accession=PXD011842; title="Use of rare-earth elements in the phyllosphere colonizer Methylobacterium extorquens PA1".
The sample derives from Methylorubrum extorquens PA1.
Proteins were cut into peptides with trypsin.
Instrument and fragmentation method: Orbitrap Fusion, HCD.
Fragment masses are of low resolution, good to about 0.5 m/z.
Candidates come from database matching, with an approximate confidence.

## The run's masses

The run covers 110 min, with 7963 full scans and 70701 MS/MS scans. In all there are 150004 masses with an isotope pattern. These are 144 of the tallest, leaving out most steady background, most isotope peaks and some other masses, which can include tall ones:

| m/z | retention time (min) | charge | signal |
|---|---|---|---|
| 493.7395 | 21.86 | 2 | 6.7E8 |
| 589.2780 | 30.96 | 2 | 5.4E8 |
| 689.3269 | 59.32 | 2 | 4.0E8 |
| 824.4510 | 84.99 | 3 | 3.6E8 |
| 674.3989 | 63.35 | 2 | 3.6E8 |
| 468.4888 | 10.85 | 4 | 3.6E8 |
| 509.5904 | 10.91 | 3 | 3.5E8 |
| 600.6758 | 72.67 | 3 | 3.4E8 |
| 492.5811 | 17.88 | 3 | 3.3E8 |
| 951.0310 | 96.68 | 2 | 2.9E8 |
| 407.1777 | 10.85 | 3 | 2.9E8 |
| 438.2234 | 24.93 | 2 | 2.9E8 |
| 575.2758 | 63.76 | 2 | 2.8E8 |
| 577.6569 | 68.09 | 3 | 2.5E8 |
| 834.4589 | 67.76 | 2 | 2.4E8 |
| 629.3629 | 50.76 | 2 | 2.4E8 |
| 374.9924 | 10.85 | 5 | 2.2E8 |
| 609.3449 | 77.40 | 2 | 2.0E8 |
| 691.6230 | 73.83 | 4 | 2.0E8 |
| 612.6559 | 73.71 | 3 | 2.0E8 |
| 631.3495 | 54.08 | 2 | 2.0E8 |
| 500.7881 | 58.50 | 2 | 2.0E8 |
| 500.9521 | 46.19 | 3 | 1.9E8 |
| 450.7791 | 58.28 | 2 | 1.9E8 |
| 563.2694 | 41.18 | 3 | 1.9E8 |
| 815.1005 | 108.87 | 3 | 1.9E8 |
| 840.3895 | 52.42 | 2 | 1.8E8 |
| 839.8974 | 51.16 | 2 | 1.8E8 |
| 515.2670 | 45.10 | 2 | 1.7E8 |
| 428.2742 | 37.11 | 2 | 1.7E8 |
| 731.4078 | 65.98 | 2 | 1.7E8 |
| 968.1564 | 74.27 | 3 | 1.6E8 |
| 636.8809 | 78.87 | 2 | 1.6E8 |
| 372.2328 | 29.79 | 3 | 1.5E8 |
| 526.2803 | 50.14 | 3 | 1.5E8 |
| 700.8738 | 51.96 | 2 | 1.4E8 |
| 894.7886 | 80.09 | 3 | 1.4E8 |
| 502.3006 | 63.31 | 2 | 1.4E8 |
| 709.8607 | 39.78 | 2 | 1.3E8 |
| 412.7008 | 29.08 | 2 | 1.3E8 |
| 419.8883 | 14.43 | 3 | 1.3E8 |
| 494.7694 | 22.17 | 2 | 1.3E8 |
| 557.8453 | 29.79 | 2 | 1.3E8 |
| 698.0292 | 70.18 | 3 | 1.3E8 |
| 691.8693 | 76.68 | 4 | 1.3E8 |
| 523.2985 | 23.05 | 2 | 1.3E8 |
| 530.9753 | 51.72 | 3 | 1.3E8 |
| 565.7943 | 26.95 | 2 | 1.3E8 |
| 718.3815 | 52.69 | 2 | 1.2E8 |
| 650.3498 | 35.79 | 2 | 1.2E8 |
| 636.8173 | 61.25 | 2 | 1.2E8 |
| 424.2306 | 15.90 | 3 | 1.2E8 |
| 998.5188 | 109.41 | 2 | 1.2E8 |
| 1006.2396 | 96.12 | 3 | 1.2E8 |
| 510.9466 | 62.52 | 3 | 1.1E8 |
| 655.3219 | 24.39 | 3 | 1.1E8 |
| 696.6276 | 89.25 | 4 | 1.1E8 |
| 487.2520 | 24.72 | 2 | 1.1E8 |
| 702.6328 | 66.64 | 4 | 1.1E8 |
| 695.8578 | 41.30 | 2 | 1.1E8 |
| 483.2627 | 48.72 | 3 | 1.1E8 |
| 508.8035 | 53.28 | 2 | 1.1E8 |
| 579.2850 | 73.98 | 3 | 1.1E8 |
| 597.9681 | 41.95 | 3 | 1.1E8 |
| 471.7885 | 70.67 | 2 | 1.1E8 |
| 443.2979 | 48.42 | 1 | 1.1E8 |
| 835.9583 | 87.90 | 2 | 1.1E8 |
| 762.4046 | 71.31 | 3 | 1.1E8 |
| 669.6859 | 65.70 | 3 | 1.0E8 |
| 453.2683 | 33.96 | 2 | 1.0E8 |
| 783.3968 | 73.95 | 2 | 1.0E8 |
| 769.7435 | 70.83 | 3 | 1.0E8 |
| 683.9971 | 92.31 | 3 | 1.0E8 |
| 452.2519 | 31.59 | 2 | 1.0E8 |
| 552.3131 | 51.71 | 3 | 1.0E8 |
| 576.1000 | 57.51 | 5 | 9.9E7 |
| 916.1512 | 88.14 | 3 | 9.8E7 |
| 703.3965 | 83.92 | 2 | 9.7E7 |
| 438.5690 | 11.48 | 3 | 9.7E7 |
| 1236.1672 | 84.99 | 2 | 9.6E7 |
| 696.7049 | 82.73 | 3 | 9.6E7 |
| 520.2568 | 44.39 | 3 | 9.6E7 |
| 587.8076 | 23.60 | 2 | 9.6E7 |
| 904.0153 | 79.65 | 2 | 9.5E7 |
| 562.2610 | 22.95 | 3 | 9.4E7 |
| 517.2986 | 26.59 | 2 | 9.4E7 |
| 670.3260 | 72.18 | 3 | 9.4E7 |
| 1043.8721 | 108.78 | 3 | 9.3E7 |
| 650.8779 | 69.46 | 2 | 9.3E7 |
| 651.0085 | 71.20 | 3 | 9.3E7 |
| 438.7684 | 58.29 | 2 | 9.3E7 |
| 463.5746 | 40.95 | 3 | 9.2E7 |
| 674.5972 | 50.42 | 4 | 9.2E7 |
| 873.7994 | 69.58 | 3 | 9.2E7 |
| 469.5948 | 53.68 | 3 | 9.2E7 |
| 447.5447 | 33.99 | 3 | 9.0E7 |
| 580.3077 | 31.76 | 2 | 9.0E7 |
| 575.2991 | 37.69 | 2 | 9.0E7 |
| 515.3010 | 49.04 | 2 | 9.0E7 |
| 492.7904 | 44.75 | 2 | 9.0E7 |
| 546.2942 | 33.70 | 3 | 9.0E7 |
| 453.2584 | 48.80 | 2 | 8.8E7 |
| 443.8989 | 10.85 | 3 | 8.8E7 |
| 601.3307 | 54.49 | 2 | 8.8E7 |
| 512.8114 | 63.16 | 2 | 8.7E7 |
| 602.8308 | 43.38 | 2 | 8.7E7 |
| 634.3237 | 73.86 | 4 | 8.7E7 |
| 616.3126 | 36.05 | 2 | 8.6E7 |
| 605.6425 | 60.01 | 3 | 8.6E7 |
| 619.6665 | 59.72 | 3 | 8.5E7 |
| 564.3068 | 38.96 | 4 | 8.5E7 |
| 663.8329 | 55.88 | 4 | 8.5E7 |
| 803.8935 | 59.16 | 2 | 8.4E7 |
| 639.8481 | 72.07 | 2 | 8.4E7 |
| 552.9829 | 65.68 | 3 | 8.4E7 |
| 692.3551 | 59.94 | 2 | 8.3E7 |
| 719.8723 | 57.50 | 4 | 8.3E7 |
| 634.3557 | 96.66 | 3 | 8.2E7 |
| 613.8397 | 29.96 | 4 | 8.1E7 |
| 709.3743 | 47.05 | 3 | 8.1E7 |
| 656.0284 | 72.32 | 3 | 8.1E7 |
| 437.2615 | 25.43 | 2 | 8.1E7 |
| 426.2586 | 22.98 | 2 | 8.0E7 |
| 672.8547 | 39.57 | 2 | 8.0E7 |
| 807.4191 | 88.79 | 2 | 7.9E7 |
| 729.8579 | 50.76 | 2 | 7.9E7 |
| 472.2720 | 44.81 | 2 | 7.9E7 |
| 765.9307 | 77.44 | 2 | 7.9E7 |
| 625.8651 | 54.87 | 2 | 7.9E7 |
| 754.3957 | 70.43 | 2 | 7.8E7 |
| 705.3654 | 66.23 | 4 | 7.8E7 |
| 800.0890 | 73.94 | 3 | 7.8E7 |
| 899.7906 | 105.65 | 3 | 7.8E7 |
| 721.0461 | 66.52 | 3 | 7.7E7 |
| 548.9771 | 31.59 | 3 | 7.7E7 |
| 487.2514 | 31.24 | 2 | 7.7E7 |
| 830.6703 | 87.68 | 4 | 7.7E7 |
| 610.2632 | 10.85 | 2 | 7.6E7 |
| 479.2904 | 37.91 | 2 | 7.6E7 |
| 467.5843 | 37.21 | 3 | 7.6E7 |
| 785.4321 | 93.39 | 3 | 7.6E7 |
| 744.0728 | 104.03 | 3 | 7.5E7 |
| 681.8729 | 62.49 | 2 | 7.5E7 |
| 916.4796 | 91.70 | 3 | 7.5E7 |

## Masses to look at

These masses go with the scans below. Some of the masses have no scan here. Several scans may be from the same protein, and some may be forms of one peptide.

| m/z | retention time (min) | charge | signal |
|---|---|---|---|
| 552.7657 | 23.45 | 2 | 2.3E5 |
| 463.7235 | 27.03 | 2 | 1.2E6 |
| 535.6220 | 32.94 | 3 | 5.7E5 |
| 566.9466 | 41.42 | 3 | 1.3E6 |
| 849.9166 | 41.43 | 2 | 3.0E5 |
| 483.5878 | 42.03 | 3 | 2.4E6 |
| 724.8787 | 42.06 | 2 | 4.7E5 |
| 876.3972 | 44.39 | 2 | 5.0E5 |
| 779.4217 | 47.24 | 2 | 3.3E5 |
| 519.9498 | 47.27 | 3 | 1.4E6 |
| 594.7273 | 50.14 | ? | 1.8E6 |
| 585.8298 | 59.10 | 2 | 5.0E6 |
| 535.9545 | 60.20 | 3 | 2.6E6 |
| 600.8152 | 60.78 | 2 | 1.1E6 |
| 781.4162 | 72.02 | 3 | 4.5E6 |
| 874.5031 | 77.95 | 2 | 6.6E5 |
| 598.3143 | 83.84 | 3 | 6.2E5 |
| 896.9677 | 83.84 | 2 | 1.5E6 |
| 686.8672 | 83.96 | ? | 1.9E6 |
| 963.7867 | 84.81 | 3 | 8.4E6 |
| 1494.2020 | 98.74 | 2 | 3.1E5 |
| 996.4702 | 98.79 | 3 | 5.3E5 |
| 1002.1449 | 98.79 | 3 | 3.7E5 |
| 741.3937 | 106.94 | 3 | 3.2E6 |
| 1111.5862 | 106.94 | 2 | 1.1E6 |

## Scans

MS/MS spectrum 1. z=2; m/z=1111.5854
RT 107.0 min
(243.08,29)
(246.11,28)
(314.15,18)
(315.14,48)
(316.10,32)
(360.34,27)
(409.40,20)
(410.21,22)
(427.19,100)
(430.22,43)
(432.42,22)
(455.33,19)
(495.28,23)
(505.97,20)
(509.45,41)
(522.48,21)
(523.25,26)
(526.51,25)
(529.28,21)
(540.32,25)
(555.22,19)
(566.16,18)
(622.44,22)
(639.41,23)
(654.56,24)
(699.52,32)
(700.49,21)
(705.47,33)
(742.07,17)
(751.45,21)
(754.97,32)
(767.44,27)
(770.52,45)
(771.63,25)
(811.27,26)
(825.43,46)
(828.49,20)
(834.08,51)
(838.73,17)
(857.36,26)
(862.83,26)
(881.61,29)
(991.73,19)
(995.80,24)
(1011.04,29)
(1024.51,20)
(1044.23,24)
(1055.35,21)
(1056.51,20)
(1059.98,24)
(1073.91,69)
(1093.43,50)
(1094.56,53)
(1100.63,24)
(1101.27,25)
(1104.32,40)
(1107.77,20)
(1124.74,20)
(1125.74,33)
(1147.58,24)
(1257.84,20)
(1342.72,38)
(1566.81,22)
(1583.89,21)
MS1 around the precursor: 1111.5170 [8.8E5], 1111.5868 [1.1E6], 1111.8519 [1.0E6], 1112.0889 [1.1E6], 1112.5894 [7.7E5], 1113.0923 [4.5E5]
Likeliest peptide: IANQLVQIAFEGLGMDYIAR
Confidence: 99%
Identified fragments:
  246.11 y2+
  825.43 y7+
  1342.72 y12+
  1583.89 y14+
  427.19 b4+
  540.32 b5+
  639.41 b6+
  767.44 b7+
  410.21 b4-NH3+
  523.25 b5-NH3+
  622.44 b6-NH3+

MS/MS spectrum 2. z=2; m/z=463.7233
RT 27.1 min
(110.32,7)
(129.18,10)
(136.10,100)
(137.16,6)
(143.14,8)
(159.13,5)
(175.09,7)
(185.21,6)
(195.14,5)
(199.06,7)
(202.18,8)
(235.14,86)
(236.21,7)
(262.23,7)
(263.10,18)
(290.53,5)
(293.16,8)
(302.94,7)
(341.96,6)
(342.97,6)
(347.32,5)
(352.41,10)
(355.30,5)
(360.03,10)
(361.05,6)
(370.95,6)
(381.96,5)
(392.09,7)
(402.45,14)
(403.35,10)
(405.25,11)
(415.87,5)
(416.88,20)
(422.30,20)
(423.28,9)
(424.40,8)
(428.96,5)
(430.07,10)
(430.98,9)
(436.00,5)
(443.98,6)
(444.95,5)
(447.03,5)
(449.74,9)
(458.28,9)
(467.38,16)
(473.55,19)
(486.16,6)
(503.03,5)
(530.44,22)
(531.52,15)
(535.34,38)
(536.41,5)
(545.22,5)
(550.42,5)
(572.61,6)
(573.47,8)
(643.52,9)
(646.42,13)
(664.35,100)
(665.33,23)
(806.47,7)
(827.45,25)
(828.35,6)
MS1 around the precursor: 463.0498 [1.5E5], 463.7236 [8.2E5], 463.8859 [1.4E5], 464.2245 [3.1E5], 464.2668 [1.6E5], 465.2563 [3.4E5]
Likeliest peptide: VYELC[Carbamidomethyl]SR
Confidence: 99%
Identified fragments:
  175.09 y1+
  262.23 y2+
  422.30 y3+
  535.34 y4+
  664.35 y5+
  827.45 y6+
  263.10 b2+
  646.42 y5-H2O+
  235.14 a2+
  405.25 y3-NH3+ or y6-H2O++
  136.10 imm. Y
  536.41 y4+ 13C
  828.35 y6+ 13C

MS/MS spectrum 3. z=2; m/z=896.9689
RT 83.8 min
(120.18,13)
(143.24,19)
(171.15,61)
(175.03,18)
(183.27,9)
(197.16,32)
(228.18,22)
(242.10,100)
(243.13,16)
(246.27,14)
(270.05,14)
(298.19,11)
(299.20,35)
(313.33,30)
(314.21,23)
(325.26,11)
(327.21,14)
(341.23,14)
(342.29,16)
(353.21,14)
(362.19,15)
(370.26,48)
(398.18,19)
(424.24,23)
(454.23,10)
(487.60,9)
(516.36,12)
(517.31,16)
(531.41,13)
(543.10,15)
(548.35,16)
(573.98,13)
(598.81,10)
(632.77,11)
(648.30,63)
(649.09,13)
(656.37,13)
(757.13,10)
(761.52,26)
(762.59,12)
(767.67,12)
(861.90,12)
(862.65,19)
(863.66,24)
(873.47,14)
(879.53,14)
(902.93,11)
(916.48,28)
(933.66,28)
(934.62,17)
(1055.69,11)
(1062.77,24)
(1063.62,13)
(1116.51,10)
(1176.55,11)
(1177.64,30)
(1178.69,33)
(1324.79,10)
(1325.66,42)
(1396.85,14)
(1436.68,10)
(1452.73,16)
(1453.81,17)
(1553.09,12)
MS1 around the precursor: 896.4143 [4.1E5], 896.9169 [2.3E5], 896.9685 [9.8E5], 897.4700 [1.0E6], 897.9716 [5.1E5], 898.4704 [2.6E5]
Likeliest peptide: VAAVGAFDEATITGMIAR
Confidence: 99%
Identified fragments:
  175.03 y1+
  246.27 y2+
  648.30 y6+
  761.52 y7+
  862.65 y8+
  933.66 y9+
  1062.77 y10+
  1177.64 y11+
  1324.79 y12+
  1452.73 y14+
  171.15 b2+
  242.10 b3+
  341.23 b4+
  398.18 b5+
  228.18 y2-H2O+
  342.29 y3-NH3+
  916.48 y9-NH3+
  143.24 a2+
  313.33 a4+
  370.26 a5+
  120.18 imm. F
  762.59 y7+ 13C
  934.62 y9+ 13C
  1063.62 y10+ 13C
  1453.81 y14+ 13C

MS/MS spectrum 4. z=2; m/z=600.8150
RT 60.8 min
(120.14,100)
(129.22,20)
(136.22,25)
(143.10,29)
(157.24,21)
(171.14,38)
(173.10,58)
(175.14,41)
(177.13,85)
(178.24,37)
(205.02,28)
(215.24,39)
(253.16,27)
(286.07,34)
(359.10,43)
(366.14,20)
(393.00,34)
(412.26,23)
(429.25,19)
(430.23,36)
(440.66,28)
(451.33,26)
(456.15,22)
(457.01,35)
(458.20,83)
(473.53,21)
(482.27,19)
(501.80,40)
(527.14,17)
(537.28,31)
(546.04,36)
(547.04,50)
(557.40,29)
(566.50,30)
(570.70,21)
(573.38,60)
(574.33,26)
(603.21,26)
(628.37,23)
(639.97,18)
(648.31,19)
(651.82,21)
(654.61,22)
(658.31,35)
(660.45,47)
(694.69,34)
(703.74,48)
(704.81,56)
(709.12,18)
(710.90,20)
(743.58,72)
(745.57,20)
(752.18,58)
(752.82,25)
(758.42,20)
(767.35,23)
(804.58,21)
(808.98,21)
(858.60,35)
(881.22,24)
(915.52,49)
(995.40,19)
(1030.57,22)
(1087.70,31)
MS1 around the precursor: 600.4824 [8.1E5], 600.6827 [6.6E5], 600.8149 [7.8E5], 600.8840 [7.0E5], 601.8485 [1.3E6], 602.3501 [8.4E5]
Likeliest peptide: LGDGN[Deamidated]GLDVIAR
Confidence: 98%
Identified fragments:
  175.14 y1+
  359.10 y3+
  573.38 y5+
  743.58 y7+
  858.60 y8+
  915.52 y9+
  1030.57 y10+
  1087.70 y11+
  171.14 b2+
  286.07 b3+
  628.37 b7+
  157.24 y1-H2O+
  143.10 a2+
  430.23 y8++ or a5+
  458.20 b5+ or y4+
  574.33 y5+ 13C

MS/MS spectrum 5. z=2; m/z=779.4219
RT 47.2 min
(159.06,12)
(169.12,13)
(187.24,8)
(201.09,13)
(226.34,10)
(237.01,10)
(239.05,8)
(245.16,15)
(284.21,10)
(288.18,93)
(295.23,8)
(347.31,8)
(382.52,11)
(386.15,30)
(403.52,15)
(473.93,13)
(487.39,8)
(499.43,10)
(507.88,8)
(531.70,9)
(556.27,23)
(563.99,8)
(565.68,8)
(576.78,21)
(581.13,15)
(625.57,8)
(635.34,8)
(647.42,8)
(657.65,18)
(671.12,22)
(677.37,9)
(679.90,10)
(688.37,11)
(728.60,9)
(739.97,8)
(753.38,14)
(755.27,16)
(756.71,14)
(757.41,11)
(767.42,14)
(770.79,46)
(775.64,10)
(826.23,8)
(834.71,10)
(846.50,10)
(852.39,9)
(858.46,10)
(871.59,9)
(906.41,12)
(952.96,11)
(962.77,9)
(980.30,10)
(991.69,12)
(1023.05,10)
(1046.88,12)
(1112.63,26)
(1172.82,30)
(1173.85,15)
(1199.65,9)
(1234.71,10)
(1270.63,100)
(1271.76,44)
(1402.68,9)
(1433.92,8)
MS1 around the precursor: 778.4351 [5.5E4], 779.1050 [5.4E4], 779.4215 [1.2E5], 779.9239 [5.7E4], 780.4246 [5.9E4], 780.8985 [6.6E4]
Likeliest peptide: RNDLVASVTQADIR
Confidence: 90%
Identified fragments:
  288.18 y2+
  1172.82 y11+
  386.15 b3+
  499.43 b4+
  1270.63 b12+
  635.34 y12-H2O++
  581.13 b5-NH3+
  770.79 precursor-H2O++
  1173.85 y11+ 13C
  1271.76 b12+ 13C

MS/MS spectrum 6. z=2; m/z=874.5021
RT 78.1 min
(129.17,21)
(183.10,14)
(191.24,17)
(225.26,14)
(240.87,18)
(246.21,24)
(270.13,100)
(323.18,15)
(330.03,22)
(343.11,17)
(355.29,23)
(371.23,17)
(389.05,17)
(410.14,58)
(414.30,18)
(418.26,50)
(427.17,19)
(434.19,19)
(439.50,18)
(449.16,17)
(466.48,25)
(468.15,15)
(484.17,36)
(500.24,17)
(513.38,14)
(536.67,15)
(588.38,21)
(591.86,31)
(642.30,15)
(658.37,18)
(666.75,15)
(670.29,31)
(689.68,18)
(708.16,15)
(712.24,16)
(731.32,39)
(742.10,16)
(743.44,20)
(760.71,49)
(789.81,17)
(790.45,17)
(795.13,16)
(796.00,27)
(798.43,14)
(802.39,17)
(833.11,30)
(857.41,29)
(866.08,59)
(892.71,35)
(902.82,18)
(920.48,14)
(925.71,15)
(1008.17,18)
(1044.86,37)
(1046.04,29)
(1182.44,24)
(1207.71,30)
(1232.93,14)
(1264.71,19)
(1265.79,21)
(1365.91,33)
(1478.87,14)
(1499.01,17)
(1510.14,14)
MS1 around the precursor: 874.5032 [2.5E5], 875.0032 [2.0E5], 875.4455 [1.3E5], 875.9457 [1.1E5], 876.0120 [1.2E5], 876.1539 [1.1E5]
Likeliest peptide: GVILTGYGNIATAVTAVK
Confidence: 99%
Identified fragments:
  246.21 y2+
  418.26 y4+
  588.38 y6+
  689.68 y7+
  760.71 y8+
  1044.86 y11+
  1207.71 y12+
  1264.71 y13+
  1365.91 y14+
  1478.87 y15+
  270.13 b3+
  484.17 b5+
  500.24 y5-NH3+
  466.48 b5-H2O+
  857.41 b9-H2O+
  355.29 a4+
  513.38 a6+
  129.17 a2+ or y1-H2O+
  743.44 b8-H2O+ or y8-NH3+
  1046.04 y11+ 13C

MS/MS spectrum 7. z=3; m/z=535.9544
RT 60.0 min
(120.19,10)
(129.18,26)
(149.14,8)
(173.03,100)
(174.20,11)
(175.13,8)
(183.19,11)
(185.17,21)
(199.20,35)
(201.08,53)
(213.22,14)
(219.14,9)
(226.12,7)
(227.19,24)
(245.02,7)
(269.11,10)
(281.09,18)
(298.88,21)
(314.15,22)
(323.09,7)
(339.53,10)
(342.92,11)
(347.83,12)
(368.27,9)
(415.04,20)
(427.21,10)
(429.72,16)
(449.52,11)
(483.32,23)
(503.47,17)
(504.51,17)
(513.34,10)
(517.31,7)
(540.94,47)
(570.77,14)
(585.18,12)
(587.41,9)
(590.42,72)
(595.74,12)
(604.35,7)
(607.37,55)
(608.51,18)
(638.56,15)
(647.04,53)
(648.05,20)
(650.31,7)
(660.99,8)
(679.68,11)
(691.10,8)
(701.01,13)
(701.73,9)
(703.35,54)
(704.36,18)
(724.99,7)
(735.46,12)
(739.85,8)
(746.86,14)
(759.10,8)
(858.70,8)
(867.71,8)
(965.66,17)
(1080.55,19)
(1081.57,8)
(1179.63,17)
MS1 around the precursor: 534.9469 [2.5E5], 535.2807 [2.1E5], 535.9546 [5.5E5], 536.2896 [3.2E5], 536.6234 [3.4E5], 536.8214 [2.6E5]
Likeliest peptide: SLLIVDDDKPFSTR
Confidence: 99%
Identified fragments:
  607.37 y5+
  735.46 y6+
  368.27 y6++
  965.66 y8+
  483.32 y8++
  1080.55 y9+
  540.94 y9++
  1179.63 y10+
  590.42 y10++
  647.04 y11++
  703.35 y12++
  201.08 b2+
  314.15 b3+
  183.19 b2-H2O+
  173.03 a2+
  427.21 b4+ or b8-H2O++
  120.19 imm. F
  608.51 y5+ 13C
  1081.57 y9+ 13C

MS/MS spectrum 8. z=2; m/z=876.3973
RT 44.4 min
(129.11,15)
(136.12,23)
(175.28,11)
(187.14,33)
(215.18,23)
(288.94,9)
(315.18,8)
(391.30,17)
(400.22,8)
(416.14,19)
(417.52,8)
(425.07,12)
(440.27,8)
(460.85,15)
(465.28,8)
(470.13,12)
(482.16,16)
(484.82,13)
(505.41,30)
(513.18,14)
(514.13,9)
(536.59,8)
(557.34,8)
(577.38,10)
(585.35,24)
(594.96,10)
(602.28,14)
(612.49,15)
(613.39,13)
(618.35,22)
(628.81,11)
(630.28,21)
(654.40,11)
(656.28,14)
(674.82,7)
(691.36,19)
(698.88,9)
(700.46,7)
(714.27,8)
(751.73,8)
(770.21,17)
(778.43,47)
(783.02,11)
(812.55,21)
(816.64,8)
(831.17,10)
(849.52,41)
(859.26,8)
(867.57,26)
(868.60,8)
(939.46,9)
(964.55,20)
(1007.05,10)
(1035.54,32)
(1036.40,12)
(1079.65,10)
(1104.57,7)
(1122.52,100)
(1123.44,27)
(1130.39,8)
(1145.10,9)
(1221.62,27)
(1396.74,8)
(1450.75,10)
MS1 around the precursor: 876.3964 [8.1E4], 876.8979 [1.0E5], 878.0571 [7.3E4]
Likeliest peptide: TLSDNVSADAC[Carbamidomethyl]LNSER
Confidence: 99%
Identified fragments:
  175.28 y1+
  391.30 y3+
  505.41 y4+
  618.35 y5+
  778.43 y6+
  849.52 y7+
  964.55 y8+
  1035.54 y9+
  1122.52 y10+
  1221.62 y11+
  1450.75 y13+
  215.18 b2+
  630.28 b6+
  1104.57 y10-H2O+
  612.49 b6-H2O+
  700.46 b7-NH3+
  187.14 a2+
  602.28 a6+ or y11-H2O++
  867.57 precursor-H2O++
  1036.40 y9+ 13C
  1123.44 y10+ 13C

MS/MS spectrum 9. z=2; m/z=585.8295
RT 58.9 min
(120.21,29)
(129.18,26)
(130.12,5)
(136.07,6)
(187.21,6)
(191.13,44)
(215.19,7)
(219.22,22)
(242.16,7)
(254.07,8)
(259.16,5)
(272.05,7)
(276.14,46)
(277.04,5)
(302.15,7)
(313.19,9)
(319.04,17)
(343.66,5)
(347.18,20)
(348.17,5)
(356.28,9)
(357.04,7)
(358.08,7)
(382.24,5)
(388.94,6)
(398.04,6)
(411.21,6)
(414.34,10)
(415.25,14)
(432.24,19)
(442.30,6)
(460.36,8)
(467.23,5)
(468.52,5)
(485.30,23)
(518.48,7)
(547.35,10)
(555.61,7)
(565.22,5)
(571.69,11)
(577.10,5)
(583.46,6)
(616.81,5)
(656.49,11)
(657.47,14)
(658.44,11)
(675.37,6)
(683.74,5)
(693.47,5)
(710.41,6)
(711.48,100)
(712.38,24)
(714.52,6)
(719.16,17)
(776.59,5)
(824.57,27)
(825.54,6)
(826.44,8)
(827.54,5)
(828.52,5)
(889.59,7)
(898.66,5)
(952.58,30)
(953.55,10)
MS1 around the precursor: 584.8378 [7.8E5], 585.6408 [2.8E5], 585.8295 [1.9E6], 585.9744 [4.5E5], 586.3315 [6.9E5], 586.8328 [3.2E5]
Likeliest peptide: AFGALPEAGPLK
Confidence: 99%
Identified fragments:
  414.34 y4+
  485.30 y5+
  711.48 y7+
  356.28 y7++
  824.57 y8+
  952.58 y10+
  219.22 b2+
  276.14 b3+
  347.18 b4+
  460.36 b5+
  129.18 y1-H2O+
  242.16 y2-H2O+
  693.47 y7-H2O+
  442.30 b5-H2O+
  191.13 a2+
  432.24 a5+
  120.21 imm. F
  712.38 y7+ 13C
  825.54 y8+ 13C
  953.55 y10+ 13C

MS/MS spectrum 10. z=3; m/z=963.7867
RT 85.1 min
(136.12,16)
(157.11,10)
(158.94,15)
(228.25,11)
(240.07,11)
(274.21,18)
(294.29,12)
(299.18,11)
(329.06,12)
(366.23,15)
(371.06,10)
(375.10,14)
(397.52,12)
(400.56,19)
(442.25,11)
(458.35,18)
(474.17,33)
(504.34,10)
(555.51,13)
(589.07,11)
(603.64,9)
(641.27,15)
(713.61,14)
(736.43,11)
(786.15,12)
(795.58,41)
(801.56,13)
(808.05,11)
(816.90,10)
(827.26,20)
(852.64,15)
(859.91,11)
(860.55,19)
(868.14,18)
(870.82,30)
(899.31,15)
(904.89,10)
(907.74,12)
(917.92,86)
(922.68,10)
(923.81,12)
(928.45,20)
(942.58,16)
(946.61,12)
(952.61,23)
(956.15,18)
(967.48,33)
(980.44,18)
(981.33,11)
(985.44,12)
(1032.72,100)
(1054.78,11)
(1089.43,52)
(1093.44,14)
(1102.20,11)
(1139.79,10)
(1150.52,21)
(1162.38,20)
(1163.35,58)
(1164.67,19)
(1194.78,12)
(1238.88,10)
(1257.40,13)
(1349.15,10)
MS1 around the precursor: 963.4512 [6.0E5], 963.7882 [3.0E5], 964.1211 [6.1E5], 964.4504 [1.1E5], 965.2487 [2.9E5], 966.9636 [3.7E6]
Likeliest peptide: unknown

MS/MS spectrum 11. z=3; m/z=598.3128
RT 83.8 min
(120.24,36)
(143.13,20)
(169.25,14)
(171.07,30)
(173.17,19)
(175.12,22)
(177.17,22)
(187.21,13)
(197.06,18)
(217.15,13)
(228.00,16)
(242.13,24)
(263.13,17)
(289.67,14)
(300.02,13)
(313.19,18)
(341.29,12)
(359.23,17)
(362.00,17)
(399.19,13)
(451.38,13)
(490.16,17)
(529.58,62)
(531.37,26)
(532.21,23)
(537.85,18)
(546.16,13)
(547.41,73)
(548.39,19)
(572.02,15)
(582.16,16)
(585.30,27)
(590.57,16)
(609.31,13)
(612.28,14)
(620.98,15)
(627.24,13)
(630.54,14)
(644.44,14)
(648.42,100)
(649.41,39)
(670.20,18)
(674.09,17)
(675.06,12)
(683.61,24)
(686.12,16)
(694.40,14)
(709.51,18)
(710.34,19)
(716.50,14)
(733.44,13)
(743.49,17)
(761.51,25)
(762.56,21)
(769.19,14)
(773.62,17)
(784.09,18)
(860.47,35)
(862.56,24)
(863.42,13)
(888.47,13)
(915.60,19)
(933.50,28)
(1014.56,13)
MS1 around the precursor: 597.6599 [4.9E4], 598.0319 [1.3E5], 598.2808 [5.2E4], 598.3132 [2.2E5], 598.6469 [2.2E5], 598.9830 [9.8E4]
Same neutral mass as scan 3, at another charge and at about the same time. The peaks in common include scan 3's b2+, b3+, b4+, y1+, y6+, y7+, y8+ and y9+.
Likeliest peptide: VAAVGAFDEATITGMIAR
Confidence: 99%
Identified fragments:
  175.12 y1+
  359.23 y3+
  490.16 y4+
  547.41 y5+
  648.42 y6+
  761.51 y7+
  862.56 y8+
  933.50 y9+
  171.07 b2+
  242.13 b3+
  341.29 b4+
  860.47 b9+
  743.49 y7-H2O+
  451.38 b6-H2O+
  143.13 a2+
  120.24 imm. F
  548.39 y5+ 13C
  649.41 y6+ 13C
  863.42 y8+ 13C

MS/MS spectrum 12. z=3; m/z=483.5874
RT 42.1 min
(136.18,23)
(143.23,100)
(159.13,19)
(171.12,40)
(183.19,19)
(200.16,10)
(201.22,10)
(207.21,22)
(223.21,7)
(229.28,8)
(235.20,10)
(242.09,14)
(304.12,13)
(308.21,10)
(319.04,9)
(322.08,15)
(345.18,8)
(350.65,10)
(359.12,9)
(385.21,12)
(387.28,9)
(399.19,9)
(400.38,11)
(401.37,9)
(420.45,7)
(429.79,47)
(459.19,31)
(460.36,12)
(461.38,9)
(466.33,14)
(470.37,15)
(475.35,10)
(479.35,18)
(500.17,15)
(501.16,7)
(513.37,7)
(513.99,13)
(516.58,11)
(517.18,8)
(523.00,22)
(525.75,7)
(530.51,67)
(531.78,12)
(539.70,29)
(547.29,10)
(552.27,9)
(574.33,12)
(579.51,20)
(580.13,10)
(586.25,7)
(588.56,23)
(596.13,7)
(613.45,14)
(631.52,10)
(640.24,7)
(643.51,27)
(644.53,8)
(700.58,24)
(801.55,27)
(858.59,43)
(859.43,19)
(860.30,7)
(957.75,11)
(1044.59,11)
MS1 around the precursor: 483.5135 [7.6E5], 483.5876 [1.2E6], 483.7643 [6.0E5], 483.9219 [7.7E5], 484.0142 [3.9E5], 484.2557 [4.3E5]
Likeliest peptide: GLAYSVGTSLTSHR
Confidence: 99%
Identified fragments:
  399.19 y3+
  200.16 y3++
  500.17 y4+
  613.45 y5+
  700.58 y6+
  801.55 y7+
  858.59 y8+
  429.79 y8++
  957.75 y9+
  479.35 y9++
  1044.59 y10+
  523.00 y10++
  640.24 y12++
  171.12 b2+
  475.35 b10++
  525.75 b11++
  387.28 b4-H2O+
  143.23 a2+
  136.18 imm. Y
  501.16 y4+ 13C
  859.43 y8+ 13C

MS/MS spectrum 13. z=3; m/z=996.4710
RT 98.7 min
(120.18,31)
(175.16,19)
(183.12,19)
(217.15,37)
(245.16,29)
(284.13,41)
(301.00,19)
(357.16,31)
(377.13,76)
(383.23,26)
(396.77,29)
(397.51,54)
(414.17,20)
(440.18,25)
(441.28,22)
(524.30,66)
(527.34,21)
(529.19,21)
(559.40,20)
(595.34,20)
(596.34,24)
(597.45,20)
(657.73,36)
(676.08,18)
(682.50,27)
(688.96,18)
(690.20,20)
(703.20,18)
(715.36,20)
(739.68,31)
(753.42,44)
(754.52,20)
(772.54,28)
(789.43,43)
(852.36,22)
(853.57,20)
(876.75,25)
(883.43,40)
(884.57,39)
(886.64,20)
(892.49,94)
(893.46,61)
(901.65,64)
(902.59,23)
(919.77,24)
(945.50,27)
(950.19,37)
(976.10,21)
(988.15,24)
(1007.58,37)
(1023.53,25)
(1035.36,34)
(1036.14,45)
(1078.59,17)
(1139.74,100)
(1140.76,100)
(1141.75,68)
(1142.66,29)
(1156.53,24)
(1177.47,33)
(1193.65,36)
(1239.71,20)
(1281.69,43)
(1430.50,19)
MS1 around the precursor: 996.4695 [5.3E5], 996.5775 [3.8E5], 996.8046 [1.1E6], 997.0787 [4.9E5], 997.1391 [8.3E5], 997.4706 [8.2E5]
Likeliest peptide: MLTQSGTTVPGSDTAFLSDADPLSAFSDR
Confidence: 90%
Identified fragments:
  175.16 y1+
  377.13 y3+
  524.30 y4+
  595.34 y5+
  682.50 y6+
  892.49 y8+
  1007.58 y9+
  1078.59 y10+
  1193.65 y11+
  1035.36 y20++
  245.16 b2+
  688.96 b14++
  715.36 b15-H2O++
  217.15 a2+
  120.18 imm. F
  893.46 y8+ 13C

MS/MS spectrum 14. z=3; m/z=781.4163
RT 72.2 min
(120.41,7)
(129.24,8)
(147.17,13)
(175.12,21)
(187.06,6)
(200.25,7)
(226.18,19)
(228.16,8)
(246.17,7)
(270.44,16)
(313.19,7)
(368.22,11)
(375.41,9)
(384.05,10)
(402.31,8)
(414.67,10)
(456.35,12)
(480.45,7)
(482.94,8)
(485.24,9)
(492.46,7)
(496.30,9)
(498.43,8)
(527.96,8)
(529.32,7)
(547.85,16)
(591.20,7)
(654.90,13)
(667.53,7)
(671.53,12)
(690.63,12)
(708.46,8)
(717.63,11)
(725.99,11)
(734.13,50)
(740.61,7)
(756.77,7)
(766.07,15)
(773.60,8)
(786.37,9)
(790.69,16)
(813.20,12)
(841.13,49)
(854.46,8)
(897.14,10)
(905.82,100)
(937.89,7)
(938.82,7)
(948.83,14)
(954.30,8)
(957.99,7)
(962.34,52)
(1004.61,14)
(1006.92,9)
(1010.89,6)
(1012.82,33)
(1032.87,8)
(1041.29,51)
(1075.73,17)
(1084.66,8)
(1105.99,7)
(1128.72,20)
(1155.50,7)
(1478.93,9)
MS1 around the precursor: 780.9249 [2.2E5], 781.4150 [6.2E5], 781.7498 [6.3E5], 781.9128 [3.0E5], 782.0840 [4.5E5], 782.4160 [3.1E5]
Likeliest peptide: SSSGTIETLSAITRDDLVALHR
Confidence: 99%
Identified fragments:
  496.30 y4+
  708.46 y6+
  547.85 y9++
  654.90 y11++
  690.63 y12++
  734.13 y13++
  790.69 y14++
  841.13 y15++
  905.82 y16++
  962.34 y17++
  1012.82 y18++
  1041.29 y19++
  147.17 a2+
  175.12 y1+ or b2+
  1075.73 b21-H2O++ or y20-H2O++
  1084.66 y20++ or b21++

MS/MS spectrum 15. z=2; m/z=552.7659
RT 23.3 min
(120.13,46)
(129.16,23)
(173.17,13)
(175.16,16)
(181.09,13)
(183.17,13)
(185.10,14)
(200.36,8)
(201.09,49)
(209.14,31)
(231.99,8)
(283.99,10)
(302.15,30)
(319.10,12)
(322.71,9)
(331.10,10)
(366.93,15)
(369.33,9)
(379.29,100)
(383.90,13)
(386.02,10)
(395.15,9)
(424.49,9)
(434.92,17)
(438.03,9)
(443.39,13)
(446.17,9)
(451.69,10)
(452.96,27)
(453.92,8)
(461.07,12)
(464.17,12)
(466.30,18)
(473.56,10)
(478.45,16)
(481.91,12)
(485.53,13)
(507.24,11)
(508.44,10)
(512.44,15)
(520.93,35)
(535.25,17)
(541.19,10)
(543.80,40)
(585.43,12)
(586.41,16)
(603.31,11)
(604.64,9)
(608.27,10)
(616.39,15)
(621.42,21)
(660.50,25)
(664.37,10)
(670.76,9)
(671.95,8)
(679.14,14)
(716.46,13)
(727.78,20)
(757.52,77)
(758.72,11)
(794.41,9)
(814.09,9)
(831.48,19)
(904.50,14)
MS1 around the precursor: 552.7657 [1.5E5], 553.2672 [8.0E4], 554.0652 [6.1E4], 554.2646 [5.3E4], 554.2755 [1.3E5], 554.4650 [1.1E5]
Likeliest peptide: EAFPGHAYGR
Confidence: 99%
Identified fragments:
  175.16 y1+
  395.15 y3+
  466.30 y4+
  603.31 y5+
  302.15 y5++
  660.50 y6+
  757.52 y7+
  379.29 y7++
  904.50 y8+
  452.96 y8++
  201.09 b2+
  183.17 b2-H2O+
  621.42 b6-H2O+
  173.17 a2+
  543.80 precursor-H2O++
  120.13 imm. F
  758.72 y7+ 13C

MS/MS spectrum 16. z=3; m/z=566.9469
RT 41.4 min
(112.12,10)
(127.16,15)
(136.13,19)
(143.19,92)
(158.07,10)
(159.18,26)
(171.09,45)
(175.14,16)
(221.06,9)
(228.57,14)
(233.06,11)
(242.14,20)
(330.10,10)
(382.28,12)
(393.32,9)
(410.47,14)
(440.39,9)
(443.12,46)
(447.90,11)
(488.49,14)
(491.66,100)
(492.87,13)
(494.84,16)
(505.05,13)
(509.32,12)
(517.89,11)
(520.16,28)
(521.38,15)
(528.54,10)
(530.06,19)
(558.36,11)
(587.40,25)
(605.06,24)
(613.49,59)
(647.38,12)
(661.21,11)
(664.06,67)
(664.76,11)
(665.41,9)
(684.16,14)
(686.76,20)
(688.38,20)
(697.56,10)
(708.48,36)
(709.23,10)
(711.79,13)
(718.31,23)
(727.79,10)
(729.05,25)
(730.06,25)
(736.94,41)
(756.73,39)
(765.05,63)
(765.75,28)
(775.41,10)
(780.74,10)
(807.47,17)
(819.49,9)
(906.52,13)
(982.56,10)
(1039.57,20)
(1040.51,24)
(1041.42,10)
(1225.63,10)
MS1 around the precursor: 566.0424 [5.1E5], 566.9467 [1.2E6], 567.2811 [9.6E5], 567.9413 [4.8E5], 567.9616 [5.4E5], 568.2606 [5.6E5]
Likeliest peptide: AVAMTWGYTATKNER
Confidence: 99%
Identified fragments:
  175.14 y1+
  647.38 y5+
  718.31 y6+
  819.49 y7+
  410.47 y7++
  982.56 y8+
  1039.57 y9+
  520.16 y9++
  1225.63 y10+
  613.49 y10++
  664.06 y11++
  443.12 y11+++
  765.05 y13++
  171.09 b2+
  242.14 b3+
  158.07 y1-NH3+
  517.89 b10-H2O++
  143.19 a2+
  491.66 y8++ or b9++
  136.13 imm. Y
  159.18 imm. W

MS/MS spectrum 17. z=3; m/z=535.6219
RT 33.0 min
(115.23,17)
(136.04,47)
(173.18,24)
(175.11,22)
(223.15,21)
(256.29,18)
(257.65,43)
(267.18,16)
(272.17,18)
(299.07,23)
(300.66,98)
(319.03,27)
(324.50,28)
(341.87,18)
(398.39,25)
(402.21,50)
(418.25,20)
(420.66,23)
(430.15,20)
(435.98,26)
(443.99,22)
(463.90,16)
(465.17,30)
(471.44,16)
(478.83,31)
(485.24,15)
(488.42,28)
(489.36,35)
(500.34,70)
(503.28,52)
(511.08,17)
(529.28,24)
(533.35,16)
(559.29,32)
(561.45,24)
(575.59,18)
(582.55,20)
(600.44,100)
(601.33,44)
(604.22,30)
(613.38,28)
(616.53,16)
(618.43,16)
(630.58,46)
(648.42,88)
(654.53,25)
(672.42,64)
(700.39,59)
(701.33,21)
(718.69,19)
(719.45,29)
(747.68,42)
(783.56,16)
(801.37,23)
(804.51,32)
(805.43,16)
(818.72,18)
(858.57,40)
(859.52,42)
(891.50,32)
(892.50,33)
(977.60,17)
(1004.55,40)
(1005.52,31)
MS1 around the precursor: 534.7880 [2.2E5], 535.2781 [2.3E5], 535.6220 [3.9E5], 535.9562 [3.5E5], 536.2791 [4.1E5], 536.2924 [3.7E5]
Compared with scan 12, the neutral mass is about 156.10 Da heavier. Shared peaks include that scan's y4+, y5+, y6+, y7+ and y8+.
Likeliest peptide: RGLAYSVGTSLTSHR
Confidence: 99%
Identified fragments:
  175.11 y1+
  500.34 y4+
  613.38 y5+
  700.39 y6+
  801.37 y7+
  858.57 y8+
  398.39 b4+
  561.45 b5+
  648.42 b6+
  804.51 b8+
  533.35 a5+
  604.22 b12++ or y11++
  136.04 imm. Y
  701.33 y6+ 13C
  805.43 b8+ 13C

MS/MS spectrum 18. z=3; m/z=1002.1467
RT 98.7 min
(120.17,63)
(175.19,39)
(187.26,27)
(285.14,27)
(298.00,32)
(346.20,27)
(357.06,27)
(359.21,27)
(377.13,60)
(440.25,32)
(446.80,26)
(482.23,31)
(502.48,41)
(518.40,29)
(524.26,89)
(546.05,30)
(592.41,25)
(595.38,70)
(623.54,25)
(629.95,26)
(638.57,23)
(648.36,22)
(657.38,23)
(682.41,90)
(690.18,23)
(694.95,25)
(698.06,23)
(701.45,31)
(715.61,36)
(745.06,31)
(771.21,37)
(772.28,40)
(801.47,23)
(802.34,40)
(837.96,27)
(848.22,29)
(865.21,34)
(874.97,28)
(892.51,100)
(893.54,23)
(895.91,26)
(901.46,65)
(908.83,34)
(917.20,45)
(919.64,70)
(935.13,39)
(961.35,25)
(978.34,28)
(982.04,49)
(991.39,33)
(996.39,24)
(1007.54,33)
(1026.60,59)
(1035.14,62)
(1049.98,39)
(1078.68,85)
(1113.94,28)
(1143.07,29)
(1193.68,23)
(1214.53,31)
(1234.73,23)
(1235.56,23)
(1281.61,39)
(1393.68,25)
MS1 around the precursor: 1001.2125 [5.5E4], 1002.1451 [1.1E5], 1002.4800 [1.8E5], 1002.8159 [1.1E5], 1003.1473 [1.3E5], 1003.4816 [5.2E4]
Likeliest peptide: MLTQSGTTVP[Oxidation]GSDTAFLSDADPLSAFSDR isolated at M+1
Confidence: 65%
Next best: M[Oxidation]LTQSGTTVPGSDTAFLSDADPLSAFSDR isolated at M+1, 20%
Identified fragments for the first candidate:
  175.19 y1+
  377.13 y3+
  524.26 y4+
  595.38 y5+
  682.41 y6+
  892.51 y8+
  446.80 y8++
  1007.54 y9+
  1078.68 y10+
  1393.68 y13+
  771.21 y14++
  1143.07 y22++
  346.20 b3+
  919.64 b9+
  359.21 y3-H2O+
  848.22 y16-H2O++
  701.45 b7-H2O+
  1193.68 y11+ or y23++
  120.17 imm. F
  893.54 y8+ 13C

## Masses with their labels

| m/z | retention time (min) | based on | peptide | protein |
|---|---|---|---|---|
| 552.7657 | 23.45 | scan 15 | EAFPGHAYGR | Insulinase family protein (A0A1S1P8R0) |
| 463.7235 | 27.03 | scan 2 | VYELC[Carbamidomethyl]SR | regR |
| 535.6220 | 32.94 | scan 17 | RGLAYSVGTSLTSHR | Insulinase family protein (A0A1S1P8R0) |
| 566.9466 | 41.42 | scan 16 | AVAMTWGYTATKNER | Insulinase family protein (A0A1S1P8R0) |
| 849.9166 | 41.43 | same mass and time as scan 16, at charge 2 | AVAMTWGYTATKNER | Insulinase family protein (A0A1S1P8R0) |
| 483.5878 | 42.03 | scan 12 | GLAYSVGTSLTSHR | Insulinase family protein (A0A1S1P8R0) |
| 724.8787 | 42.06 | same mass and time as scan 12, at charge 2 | GLAYSVGTSLTSHR | Insulinase family protein (A0A1S1P8R0) |
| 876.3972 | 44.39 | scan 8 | TLSDNVSADAC[Carbamidomethyl]LNSER | Lysozyme inhibitor LprI N-terminal domain-containing protein (A0A2N9AQ89) |
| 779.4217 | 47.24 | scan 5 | RNDLVASVTQADIR | Insulinase family protein (A0A1S1P8R0) |
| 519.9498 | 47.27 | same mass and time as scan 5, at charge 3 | RNDLVASVTQADIR | Insulinase family protein (A0A1S1P8R0) |
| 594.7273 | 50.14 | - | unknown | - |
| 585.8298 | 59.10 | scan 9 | AFGALPEAGPLK | Insulinase family protein (A0A1S1P8R0) |
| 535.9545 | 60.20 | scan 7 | SLLIVDDDKPFSTR | regR |
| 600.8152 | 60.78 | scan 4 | LGDGN[Deamidated]GLDVIAR | regR |
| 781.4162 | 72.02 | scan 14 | SSSGTIETLSAITRDDLVALHR | Insulinase family protein (A0A1S1P8R0) |
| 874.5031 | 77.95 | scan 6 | GVILTGYGNIATAVTAVK | regR |
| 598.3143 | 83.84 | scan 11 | VAAVGAFDEATITGMIAR | Insulinase family protein (A0A1S1P8R0) |
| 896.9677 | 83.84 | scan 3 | VAAVGAFDEATITGMIAR | Insulinase family protein (A0A1S1P8R0) |
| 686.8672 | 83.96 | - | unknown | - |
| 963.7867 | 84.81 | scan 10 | unknown | - |
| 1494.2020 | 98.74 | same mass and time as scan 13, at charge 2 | MLTQSGTTVPGSDTAFLSDADPLSAFSDR | regR |
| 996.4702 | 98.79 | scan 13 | MLTQSGTTVPGSDTAFLSDADPLSAFSDR | regR |
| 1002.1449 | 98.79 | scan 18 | MLTQSGTTVP[Oxidation]GSDTAFLSDADPLSAFSDR isolated at M+1 (site uncertain) | regR |
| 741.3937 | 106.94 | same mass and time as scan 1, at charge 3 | IANQLVQIAFEGLGMDYIAR | Insulinase family protein (A0A1S1P8R0) |
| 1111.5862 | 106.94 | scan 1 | IANQLVQIAFEGLGMDYIAR | Insulinase family protein (A0A1S1P8R0) |

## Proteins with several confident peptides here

- Scans 1, 3, 5, 9, 11, 12, 14, 15, 16 and 17: 9 peptides of Insulinase family protein (BK022_13045, A0A1S1P8R0, Methylorubrum extorquens). These scans cover residues 160-191, 201-230, 296-325 and 371-404 of its 427 residues.
- Scans 2, 4, 6, 7, 13 and 18: 5 peptides of Two-component system response regulator (regR, A0A1S1NXV5, Methylorubrum extorquens). These scans cover residues 1-43, 82-93, 103-120 and 168-174 of its 200 residues.